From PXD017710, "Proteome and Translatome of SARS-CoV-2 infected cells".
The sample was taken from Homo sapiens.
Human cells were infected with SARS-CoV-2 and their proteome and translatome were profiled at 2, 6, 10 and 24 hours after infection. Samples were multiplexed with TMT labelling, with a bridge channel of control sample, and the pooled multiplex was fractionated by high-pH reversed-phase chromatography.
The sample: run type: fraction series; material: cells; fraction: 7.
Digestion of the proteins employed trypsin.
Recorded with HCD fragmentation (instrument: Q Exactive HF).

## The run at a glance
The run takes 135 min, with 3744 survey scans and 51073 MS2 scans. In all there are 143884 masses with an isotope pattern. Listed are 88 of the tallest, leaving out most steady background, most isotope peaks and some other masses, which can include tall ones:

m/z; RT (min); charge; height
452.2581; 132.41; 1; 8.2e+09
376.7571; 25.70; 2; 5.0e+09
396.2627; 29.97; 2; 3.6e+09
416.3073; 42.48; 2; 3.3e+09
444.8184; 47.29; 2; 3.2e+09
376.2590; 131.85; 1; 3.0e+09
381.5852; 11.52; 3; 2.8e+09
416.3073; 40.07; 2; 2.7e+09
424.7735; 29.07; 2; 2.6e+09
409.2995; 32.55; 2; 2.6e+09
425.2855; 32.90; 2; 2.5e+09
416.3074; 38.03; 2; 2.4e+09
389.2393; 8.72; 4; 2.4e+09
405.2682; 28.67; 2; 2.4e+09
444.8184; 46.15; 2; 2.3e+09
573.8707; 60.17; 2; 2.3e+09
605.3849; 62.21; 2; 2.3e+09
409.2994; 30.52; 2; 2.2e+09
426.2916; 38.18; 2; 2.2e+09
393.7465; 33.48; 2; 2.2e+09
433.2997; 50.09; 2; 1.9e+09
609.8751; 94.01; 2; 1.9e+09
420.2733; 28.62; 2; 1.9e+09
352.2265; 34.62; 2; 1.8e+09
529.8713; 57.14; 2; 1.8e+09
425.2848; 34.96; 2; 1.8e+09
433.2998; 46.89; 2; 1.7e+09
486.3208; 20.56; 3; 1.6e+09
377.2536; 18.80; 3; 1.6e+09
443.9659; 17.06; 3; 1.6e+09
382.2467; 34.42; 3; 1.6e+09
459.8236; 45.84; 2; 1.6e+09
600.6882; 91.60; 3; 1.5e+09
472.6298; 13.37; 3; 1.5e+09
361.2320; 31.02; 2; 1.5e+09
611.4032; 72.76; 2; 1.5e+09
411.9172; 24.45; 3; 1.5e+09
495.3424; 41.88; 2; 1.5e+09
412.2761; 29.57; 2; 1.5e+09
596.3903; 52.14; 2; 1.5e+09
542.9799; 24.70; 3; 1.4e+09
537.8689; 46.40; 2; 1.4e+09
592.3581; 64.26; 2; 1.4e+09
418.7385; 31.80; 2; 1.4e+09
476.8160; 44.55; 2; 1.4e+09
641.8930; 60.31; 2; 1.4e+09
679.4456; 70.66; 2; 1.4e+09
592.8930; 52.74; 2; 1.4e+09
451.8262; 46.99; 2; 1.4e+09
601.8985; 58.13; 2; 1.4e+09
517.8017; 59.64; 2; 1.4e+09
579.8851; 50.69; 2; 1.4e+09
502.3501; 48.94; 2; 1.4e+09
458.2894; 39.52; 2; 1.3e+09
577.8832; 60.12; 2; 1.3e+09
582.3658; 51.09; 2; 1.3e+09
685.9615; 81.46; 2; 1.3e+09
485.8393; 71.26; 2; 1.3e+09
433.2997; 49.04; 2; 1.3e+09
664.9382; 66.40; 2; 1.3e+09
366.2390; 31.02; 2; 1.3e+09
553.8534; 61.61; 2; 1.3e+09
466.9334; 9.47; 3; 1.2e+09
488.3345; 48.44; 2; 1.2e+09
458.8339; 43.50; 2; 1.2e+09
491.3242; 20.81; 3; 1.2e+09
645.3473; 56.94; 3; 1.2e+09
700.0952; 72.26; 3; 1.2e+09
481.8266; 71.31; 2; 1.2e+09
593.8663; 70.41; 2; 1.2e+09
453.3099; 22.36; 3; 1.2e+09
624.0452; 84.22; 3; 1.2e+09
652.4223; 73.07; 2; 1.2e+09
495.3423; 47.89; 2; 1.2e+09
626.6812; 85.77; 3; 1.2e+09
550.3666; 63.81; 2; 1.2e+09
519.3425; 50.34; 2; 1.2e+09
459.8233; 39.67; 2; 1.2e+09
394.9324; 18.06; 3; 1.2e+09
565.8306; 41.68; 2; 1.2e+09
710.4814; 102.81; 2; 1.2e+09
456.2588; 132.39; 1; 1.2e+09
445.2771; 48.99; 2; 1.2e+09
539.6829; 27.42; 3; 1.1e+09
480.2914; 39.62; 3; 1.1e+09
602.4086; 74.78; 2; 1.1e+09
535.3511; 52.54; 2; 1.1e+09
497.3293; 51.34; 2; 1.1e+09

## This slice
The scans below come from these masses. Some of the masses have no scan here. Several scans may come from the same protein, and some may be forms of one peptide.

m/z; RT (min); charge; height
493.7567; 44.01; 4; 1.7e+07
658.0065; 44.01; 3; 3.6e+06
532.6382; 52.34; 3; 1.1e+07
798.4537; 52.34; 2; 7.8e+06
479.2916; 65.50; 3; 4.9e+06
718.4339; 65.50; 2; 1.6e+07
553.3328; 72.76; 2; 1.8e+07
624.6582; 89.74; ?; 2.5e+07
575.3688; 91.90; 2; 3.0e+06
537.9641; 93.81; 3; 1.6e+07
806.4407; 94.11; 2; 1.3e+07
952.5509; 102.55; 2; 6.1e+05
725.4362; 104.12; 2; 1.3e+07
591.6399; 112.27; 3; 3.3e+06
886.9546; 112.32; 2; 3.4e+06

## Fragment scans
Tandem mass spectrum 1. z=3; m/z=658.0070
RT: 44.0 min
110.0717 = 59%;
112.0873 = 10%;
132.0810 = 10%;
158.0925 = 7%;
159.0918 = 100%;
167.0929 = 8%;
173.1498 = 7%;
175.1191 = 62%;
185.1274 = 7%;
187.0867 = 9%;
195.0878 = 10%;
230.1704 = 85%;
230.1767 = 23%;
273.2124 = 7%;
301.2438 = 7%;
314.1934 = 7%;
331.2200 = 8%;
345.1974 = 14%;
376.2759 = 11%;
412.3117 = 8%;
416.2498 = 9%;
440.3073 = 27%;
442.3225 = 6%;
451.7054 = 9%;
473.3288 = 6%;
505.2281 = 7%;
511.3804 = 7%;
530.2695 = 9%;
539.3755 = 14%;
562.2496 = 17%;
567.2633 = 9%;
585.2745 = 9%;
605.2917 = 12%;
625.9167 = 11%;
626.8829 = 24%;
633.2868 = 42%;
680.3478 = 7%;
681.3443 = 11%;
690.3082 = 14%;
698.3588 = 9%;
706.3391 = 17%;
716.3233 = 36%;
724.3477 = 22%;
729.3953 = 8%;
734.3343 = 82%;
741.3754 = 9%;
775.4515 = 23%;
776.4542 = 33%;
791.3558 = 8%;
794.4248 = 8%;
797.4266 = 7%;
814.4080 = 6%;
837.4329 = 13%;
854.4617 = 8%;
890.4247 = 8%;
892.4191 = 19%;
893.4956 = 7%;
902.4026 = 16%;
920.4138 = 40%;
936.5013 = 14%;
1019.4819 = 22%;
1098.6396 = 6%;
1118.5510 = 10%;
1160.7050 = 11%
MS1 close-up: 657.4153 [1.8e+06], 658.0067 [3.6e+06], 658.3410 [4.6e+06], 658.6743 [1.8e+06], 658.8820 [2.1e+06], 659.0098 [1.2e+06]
Suggested sequence: (tmt)-DC(cam)GATWVVLGHSERR
Match confidence: 99%
Assignments: y1 (175.1191), y2 (331.2200), y6 (741.3754), y7 (854.4617), y14^2 (814.4080), b1 (345.1974), b2 (505.2281), b3 (562.2496), b4 (633.2868), b5 (734.3343), b6 (920.4138), b7 (1019.4819), b8 (1118.5510), y1-NH3 (158.0925), y2-NH3 (314.1934), y4-NH3 (530.2695), y6-NH3 (724.3477), y7-NH3 (837.4329), y8-NH3 (936.5013), b5-H2O (716.3233), b6-H2O (902.4026), a4 (605.2917), a5 (706.3391), a6 (892.4191), int(GH-CO) (167.0929), int(GH) (195.0878), imm(H) (110.0717), imm(R-NH3) (112.0873), imm(W) (159.0918), cleaved tag (230.1704)

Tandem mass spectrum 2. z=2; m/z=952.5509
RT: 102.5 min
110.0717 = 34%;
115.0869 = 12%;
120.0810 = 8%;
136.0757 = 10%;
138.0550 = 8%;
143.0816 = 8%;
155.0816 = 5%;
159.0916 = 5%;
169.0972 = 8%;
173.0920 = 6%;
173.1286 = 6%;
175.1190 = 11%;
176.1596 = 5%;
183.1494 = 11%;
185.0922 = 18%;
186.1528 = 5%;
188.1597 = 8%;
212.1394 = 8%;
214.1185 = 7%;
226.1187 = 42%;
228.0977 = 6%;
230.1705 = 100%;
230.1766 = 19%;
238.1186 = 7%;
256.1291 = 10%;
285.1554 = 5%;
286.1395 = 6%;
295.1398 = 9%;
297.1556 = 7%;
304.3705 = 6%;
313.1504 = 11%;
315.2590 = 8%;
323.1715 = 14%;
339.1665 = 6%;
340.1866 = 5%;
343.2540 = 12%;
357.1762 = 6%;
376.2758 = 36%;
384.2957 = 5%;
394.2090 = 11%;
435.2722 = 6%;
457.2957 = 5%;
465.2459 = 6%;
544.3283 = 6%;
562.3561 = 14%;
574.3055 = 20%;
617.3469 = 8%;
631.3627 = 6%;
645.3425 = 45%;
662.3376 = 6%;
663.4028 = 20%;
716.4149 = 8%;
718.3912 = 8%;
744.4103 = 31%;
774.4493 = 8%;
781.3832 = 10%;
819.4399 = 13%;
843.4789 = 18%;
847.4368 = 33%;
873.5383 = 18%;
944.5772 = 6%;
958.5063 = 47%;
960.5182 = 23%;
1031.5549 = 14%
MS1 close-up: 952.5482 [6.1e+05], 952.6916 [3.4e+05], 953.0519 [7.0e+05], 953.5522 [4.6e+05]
Suggested sequence: (tmt)-LNSSSELAPITWK(tmt)
Match confidence: 99%
Assignments: y1 (376.2758), y2 (562.3561), y3 (663.4028), y5 (873.5383), y6 (944.5772), b1 (343.2540), b2 (457.2957), b3 (544.3283), b4 (631.3627), b5 (718.3912), b6 (847.4368), b7 (960.5182), b8 (1031.5549), a1 (315.2590), a6 (819.4399), imm(W) (159.0916), cleaved tag (230.1705)

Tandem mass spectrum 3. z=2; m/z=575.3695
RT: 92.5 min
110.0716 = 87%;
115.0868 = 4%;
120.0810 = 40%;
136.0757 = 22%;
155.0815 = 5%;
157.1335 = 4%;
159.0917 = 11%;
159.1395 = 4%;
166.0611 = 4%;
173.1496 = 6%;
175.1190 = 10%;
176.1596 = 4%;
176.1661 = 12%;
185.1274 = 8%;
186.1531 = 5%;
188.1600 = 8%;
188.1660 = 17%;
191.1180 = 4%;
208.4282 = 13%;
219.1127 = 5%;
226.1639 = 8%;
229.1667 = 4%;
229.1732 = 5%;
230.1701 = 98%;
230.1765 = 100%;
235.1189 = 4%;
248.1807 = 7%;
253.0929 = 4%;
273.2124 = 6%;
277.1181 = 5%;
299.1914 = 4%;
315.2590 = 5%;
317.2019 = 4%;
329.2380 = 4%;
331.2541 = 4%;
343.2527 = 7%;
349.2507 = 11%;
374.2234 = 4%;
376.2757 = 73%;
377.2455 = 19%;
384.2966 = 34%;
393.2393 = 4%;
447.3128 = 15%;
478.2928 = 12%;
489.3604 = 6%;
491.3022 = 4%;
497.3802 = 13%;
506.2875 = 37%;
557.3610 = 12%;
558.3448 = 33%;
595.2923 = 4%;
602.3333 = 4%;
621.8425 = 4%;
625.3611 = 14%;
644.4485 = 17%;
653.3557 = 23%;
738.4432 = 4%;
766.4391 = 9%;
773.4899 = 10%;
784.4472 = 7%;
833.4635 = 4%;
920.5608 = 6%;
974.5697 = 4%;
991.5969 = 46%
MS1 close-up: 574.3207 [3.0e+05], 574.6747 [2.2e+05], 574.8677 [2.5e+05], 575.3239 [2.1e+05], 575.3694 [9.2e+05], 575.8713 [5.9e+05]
Suggested sequence: not identified

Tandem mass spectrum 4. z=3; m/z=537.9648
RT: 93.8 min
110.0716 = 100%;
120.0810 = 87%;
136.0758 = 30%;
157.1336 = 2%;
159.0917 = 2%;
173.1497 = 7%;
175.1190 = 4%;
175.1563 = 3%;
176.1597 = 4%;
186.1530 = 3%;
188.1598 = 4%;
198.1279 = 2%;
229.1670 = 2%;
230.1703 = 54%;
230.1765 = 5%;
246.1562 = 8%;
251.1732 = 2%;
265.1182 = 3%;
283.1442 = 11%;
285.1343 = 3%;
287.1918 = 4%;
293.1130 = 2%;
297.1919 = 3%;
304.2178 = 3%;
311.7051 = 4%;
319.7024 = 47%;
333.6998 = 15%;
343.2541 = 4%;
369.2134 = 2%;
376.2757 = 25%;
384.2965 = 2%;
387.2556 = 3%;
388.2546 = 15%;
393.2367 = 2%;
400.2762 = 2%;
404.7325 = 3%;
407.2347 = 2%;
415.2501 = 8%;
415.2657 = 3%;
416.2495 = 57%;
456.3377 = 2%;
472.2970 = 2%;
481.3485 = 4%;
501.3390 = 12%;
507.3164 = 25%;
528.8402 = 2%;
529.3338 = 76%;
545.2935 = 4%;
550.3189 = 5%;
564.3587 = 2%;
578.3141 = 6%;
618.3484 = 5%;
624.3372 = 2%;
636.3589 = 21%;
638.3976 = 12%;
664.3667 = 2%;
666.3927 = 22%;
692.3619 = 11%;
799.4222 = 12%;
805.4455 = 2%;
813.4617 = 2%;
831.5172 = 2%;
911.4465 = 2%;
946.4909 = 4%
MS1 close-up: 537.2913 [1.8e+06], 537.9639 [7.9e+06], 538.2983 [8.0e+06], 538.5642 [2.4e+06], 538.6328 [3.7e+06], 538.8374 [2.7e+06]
Suggested sequence: (tmt)-WLHFYEMK(tmt)
Match confidence: 99%
Assignments: y1 (376.2757), y2 (507.3164), y3 (636.3589), y4 (799.4222), y5 (946.4909), b1 (416.2495), b2 (529.3338), b3 (666.3927), b3^2 (333.6998), b4 (813.4617), b4^2 (407.2347), y3-H2O (618.3484), a1 (388.2546), a2 (501.3390), a3 (638.3976), int(YE-CO) (265.1182), int(HF) (285.1343), int(YE) (293.1130), imm(H) (110.0716), imm(F) (120.0810), imm(Y) (136.0758), imm(W) (159.0917), cleaved tag (230.1703)

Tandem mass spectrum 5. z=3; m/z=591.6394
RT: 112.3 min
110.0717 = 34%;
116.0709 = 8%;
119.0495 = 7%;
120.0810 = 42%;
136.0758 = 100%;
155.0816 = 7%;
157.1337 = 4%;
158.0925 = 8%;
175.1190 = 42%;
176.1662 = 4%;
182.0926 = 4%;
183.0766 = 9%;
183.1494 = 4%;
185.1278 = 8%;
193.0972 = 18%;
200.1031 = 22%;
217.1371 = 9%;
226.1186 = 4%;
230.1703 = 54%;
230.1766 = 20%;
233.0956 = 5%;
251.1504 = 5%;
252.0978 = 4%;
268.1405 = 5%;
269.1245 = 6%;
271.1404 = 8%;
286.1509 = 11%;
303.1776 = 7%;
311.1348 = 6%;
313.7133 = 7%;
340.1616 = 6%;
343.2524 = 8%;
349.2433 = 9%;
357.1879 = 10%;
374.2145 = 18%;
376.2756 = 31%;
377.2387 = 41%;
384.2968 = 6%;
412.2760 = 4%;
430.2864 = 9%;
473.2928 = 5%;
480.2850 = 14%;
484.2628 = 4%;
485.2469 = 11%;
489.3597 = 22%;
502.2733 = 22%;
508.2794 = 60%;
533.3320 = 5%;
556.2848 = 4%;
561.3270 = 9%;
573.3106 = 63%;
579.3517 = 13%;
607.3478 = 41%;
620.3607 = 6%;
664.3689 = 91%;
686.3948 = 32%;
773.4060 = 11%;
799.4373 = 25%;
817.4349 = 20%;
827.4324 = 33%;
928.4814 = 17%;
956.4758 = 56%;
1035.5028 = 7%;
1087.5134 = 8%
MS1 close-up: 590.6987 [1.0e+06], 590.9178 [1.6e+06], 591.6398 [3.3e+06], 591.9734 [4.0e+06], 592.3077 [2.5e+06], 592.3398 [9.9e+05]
Suggested sequence: (tmt)-FMVGYEMLAQAQR
Match confidence: 99%
Assignments: y1 (175.1190), y2 (303.1776), y3 (374.2145), y4 (502.2733), y5 (573.3106), y6 (686.3948), y7 (817.4349), b1 (377.2387), b2 (508.2794), b3 (607.3478), b4 (664.3689), b5 (827.4324), b6 (956.4758), b7 (1087.5134), y1-NH3 (158.0925), y2-NH3 (286.1509), y3-NH3 (357.1879), y4-H2O (484.2628), y4-NH3 (485.2469), y5-NH3 (556.2848), a1 (349.2433), a2 (480.2850), a3 (579.3517), a5 (799.4373), a6 (928.4814), int(LA-CO) (157.1337), int(LA) (185.1278), int(AQ) (200.1031), int(AQA) (271.1404), imm(F) (120.0810), imm(Y) (136.0758), cleaved tag (230.1703)

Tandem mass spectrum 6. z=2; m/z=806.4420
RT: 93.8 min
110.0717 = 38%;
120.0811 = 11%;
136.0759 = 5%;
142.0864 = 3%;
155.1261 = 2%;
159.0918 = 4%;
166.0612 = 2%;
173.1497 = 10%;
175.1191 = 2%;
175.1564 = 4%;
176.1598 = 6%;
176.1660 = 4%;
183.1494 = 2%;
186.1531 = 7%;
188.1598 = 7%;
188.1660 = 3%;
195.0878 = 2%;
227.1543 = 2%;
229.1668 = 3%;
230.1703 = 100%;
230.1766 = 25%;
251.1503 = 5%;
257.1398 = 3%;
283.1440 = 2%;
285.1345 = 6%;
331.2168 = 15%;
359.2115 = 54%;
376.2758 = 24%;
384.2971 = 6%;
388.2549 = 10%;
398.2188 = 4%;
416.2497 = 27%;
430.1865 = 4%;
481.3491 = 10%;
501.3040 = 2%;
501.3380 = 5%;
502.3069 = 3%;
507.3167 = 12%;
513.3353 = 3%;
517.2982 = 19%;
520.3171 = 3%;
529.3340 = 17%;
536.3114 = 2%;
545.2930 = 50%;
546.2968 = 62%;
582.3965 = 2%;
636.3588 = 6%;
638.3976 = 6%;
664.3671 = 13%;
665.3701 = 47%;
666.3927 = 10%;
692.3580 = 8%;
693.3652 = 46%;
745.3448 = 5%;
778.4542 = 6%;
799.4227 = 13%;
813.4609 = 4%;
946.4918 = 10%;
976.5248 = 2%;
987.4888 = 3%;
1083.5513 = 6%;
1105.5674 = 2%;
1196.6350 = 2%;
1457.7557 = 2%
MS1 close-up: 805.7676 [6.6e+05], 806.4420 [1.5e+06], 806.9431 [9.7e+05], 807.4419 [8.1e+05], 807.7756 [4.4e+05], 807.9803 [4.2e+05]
Same neutral mass as scan 4, at another charge and at about the same time. Recurring here: that scan's b2, b3, b4, y1, y2, y3, y4 and y5.
Suggested sequence: (tmt)-WLHFYEMK(tmt)
Match confidence: 99%
Assignments: y1 (376.2758), y2 (507.3167), y3 (636.3588), y4 (799.4227), y5 (946.4918), y6 (1083.5513), y7 (1196.6350), b1 (416.2497), b2 (529.3340), b3 (666.3927), b4 (813.4609), b5 (976.5248), b6 (1105.5674), a1 (388.2549), a2 (501.3380), a3 (638.3976), int(LHF) (398.2188), imm(H) (110.0717), imm(F) (120.0811), imm(Y) (136.0759), imm(W) (159.0918), cleaved tag (230.1703)

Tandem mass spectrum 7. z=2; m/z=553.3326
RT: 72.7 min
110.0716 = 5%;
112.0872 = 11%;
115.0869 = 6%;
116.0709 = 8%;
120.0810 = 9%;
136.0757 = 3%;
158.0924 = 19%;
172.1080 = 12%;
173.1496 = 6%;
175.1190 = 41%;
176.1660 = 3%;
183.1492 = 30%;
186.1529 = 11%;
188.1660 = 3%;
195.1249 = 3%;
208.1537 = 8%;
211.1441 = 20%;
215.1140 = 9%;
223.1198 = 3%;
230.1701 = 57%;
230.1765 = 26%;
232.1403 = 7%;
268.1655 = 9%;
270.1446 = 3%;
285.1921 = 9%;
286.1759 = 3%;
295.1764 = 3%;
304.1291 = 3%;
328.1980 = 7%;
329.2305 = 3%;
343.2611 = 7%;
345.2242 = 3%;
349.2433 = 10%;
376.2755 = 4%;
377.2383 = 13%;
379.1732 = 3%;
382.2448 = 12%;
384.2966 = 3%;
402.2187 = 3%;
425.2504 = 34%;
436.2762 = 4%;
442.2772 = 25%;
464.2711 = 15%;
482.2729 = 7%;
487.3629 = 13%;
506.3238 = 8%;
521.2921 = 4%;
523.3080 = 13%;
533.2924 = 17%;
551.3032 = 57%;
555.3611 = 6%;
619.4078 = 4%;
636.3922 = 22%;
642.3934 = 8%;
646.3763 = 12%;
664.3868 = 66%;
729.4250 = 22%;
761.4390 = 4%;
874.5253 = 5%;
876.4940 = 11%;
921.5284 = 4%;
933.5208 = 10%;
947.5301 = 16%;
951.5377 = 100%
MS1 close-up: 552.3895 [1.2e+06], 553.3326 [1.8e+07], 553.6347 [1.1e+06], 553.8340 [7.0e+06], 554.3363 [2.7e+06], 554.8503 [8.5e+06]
Suggested sequence: (tmt)-FSSLPLGR
Match confidence: 99%
Assignments: y1 (175.1190), y2 (232.1403), y3 (345.2242), y4 (442.2772), y5 (555.3611), y6 (642.3934), y7 (729.4250), b1 (377.2383), b2 (464.2711), b3 (551.3032), b4 (664.3868), b5 (761.4390), b6 (874.5253), y1-NH3 (158.0924), y2-NH3 (215.1140), y3-NH3 (328.1980), y4-NH3 (425.2504), b3-H2O (533.2924), b4-H2O (646.3763), a1 (349.2433), a2 (436.2762), a3 (523.3080), a4 (636.3922), int(LP-CO) (183.1492), int(LP) (211.1441), int(PLG) (268.1655), imm(R-NH3) (112.0872), imm(F) (120.0810), cleaved tag (230.1701)

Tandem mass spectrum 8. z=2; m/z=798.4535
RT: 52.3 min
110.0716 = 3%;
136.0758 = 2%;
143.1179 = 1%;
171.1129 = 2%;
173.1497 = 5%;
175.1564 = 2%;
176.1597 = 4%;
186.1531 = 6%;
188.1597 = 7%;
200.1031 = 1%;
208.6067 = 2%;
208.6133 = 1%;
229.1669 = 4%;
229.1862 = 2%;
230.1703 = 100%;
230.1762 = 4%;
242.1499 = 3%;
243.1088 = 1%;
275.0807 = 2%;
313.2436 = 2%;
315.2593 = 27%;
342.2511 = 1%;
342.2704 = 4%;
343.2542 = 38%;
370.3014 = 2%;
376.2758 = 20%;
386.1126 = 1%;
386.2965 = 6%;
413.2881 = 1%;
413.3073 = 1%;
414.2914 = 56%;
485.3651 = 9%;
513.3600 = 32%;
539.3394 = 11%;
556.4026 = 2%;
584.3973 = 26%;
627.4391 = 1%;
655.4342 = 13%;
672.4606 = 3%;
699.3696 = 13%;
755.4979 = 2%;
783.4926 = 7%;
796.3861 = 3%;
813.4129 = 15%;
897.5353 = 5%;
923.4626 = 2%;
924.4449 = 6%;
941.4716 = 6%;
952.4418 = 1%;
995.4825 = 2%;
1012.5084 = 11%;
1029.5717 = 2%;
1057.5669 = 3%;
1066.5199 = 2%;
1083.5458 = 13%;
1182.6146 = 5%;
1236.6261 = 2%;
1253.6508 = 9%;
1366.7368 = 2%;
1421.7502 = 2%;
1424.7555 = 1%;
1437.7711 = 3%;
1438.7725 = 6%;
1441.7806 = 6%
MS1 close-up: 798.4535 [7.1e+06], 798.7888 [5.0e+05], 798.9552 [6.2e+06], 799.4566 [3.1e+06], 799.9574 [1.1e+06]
Suggested sequence: (tmt)-IAVAAQNC(cam)YK(tmt)
Match confidence: 99%
Assignments: y1 (376.2758), y2 (539.3394), y3 (699.3696), y4 (813.4129), y5 (941.4716), y6 (1012.5084), y7 (1083.5458), y8 (1182.6146), y9 (1253.6508), b1 (343.2542), b2 (414.2914), b3 (513.3600), b4 (584.3973), b5 (655.4342), b6 (783.4926), b7 (897.5353), b8 (1057.5669), y4-NH3 (796.3861), y5-NH3 (924.4449), y6-NH3 (995.4825), y7-NH3 (1066.5199), y9-NH3 (1236.6261), a1 (315.2593), a2 (386.2965), a3 (485.3651), a4 (556.4026), a5 (627.4391), a6 (755.4979), a8 (1029.5717), int(AV-CO) (143.1179), int(AV) (171.1129), int(AQ) (200.1031), int(AVA) (242.1499), int(QN) (243.1088), int(NC(cam)) (275.0807), imm(Y) (136.0758), cleaved tag (230.1703)

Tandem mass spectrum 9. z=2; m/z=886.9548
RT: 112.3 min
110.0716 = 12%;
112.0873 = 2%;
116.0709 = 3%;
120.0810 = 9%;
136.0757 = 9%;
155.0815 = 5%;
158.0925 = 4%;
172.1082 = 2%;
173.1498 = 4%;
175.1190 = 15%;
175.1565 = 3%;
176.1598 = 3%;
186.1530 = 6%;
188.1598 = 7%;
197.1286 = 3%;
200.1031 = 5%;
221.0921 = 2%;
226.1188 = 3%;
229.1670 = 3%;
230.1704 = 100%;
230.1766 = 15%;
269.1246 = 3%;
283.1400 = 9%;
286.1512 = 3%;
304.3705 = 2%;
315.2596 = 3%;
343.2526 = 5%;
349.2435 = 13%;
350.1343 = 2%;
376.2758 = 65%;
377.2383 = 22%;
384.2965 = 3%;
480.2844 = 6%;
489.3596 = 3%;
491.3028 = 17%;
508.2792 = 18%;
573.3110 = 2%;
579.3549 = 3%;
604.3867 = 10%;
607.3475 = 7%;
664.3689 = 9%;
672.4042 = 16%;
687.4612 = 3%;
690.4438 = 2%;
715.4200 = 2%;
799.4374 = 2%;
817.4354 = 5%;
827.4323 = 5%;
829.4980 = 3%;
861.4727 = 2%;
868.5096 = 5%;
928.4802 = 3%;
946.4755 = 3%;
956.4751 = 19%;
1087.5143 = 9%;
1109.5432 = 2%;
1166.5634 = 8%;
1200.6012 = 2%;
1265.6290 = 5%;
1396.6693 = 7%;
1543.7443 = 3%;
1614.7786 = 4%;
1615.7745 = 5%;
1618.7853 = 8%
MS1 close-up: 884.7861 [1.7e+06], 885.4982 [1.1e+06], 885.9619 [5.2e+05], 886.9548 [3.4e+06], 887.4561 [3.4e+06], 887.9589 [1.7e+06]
Same neutral mass as scan 5, in a different charge state and at about the same time. The peaks in common include that scan's b3, b4, b5, b6, b7, y1, y5 and y7.
Suggested sequence: (tmt)-FMVGYEMLAQAQR
Match confidence: 99%
Assignments: y1 (175.1190), y5 (573.3110), y7 (817.4354), y8 (946.4755), y9 (1109.5432), y10 (1166.5634), y11 (1265.6290), y12 (1396.6693), b1 (377.2383), b2 (508.2792), b3 (607.3475), b4 (664.3689), b5 (827.4323), b6 (956.4751), b7 (1087.5143), b8 (1200.6012), y1-NH3 (158.0925), y2-NH3 (286.1512), a1 (349.2435), a2 (480.2844), a3 (579.3549), a5 (799.4374), a6 (928.4802), int(GYE) (350.1343), imm(R-NH3) (112.0873), imm(F) (120.0810), imm(Y) (136.0757), cleaved tag (230.1704)

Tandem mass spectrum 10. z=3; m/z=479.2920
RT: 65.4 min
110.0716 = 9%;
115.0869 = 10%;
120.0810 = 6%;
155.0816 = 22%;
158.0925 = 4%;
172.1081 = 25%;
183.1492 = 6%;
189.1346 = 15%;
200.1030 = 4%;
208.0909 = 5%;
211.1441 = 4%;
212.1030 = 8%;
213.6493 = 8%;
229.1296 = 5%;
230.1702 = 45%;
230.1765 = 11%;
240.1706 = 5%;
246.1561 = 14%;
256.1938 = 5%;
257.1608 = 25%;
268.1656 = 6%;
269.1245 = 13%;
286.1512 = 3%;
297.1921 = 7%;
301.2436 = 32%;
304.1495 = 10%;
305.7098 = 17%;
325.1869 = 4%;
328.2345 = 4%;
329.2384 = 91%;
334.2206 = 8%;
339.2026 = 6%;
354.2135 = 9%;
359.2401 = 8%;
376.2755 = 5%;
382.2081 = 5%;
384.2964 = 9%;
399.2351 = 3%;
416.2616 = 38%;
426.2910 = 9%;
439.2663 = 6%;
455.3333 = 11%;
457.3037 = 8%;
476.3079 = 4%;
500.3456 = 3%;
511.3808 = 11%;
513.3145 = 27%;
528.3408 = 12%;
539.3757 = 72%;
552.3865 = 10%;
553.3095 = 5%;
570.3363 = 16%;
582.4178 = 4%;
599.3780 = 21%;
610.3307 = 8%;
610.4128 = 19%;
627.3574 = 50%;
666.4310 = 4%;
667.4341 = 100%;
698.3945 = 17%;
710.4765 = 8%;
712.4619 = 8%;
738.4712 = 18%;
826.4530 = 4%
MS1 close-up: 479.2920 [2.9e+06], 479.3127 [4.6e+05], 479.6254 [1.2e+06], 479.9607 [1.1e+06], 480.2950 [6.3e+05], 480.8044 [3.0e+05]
Suggested sequence: (tmt)-VPLAGAAGGPGIGR(me)
Match confidence: 90%
Assignments: y1 (189.1346), y2 (246.1561), y3 (359.2401), y4 (416.2616), y5 (513.3145), y5^2 (257.1608), y6 (570.3363), y7 (627.3574), y8 (698.3945), y10 (826.4530), b1 (329.2384), b2 (426.2910), b3 (539.3757), b4 (610.4128), b5 (667.4341), b6 (738.4712), y1-NH3 (172.1081), y2-NH3 (229.1296), y4-NH3 (399.2351), y6-NH3 (553.3095), y7-NH3 (610.3307), a1 (301.2436), a3 (511.3808), a4 (582.4178), a6 (710.4765), int(GP) (155.0816), int(PL-CO) (183.1492), int(AGA) (200.1030), int(PL) (211.1441), int(GGP) (212.1030), int(PGI) (268.1656), int(GGPG) (269.1245), int(GPGI) (325.1869), int(PLAG) (339.2026), cleaved tag (230.1702)

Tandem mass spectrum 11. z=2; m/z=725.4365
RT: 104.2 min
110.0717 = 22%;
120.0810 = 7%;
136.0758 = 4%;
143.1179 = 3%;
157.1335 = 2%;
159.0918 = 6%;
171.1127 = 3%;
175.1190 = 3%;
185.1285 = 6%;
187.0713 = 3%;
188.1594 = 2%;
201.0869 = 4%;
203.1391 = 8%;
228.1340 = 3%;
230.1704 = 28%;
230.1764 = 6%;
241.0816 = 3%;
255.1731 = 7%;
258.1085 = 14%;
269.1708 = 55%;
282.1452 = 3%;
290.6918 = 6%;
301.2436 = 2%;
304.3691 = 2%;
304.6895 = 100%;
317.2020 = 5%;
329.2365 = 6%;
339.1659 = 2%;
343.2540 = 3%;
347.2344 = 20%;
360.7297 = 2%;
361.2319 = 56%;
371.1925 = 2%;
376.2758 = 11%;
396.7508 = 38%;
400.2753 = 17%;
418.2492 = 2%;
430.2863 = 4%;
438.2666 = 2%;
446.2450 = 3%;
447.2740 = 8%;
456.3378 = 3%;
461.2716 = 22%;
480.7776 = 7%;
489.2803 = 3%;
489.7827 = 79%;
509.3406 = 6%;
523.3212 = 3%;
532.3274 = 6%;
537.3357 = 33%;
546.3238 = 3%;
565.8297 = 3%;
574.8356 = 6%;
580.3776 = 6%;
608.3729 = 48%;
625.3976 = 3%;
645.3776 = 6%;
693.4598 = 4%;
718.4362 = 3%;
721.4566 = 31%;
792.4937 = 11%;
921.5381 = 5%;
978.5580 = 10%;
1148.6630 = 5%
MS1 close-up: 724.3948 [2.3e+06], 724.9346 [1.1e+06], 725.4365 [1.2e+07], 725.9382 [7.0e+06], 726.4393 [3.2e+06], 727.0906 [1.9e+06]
Suggested sequence: (tmt)-VAHALAEGLGVIA
Match confidence: 99%
Assignments: y2 (203.1391), b1 (329.2365), b2 (400.2753), b3 (537.3357), b4 (608.3729), b5 (721.4566), b6 (792.4937), b6^2 (396.7508), b7 (921.5381), b7^2 (461.2716), b8 (978.5580), b8^2 (489.7827), b9^2 (546.3238), b10 (1148.6630), b10^2 (574.8356), y2-H2O (185.1285), b8-H2O^2 (480.7776), b10-H2O^2 (565.8297), a1 (301.2436), a3 (509.3406), a4 (580.3776), a5 (693.4598), int(GL-CO) (143.1179), int(GL) (171.1127), int(EG) (187.0713), int(AE) (201.0869), int(GLG) (228.1340), int(AEG) (258.1085), int(LAEG) (371.1925), imm(H) (110.0717), cleaved tag (230.1704)

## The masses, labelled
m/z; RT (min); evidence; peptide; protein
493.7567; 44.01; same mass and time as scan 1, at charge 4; (tmt)-DC(cam)GATWVVLGHSERR; TPI1
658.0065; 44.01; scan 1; (tmt)-DC(cam)GATWVVLGHSERR; TPI1
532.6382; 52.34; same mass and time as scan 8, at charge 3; (tmt)-IAVAAQNC(cam)YK(tmt); TPI1
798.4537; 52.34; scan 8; (tmt)-IAVAAQNC(cam)YK(tmt); TPI1
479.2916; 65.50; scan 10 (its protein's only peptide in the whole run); (tmt)-VPLAGAAGGPGIGR(me); SNRPB (rests on one peptide)
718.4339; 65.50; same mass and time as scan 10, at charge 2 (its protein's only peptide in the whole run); (tmt)-VPLAGAAGGPGIGR(me); SNRPB (rests on one peptide)
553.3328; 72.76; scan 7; (tmt)-FSSLPLGR; NNMT
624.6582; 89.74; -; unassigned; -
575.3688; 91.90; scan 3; unassigned; -
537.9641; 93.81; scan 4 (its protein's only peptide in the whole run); (tmt)-WLHFYEMK(tmt); C11orf54 (rests on one peptide)
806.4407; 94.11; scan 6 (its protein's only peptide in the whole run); (tmt)-WLHFYEMK(tmt); C11orf54 (rests on one peptide)
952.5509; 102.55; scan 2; (tmt)-LNSSSELAPITWK(tmt); GLDC
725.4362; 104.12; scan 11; (tmt)-VAHALAEGLGVIA; TPI1
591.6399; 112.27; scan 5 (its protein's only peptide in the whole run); (tmt)-FMVGYEMLAQAQR; GALT (rests on one peptide)
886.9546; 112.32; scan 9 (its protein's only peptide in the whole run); (tmt)-FMVGYEMLAQAQR; GALT (rests on one peptide)

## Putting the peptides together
- Scans 1, 8 and 11: 3 peptides of Triosephosphate isomerase (TPI1, P60174). These scans cover residues 60-69, 86-100 and 114-126 of its 249 residues.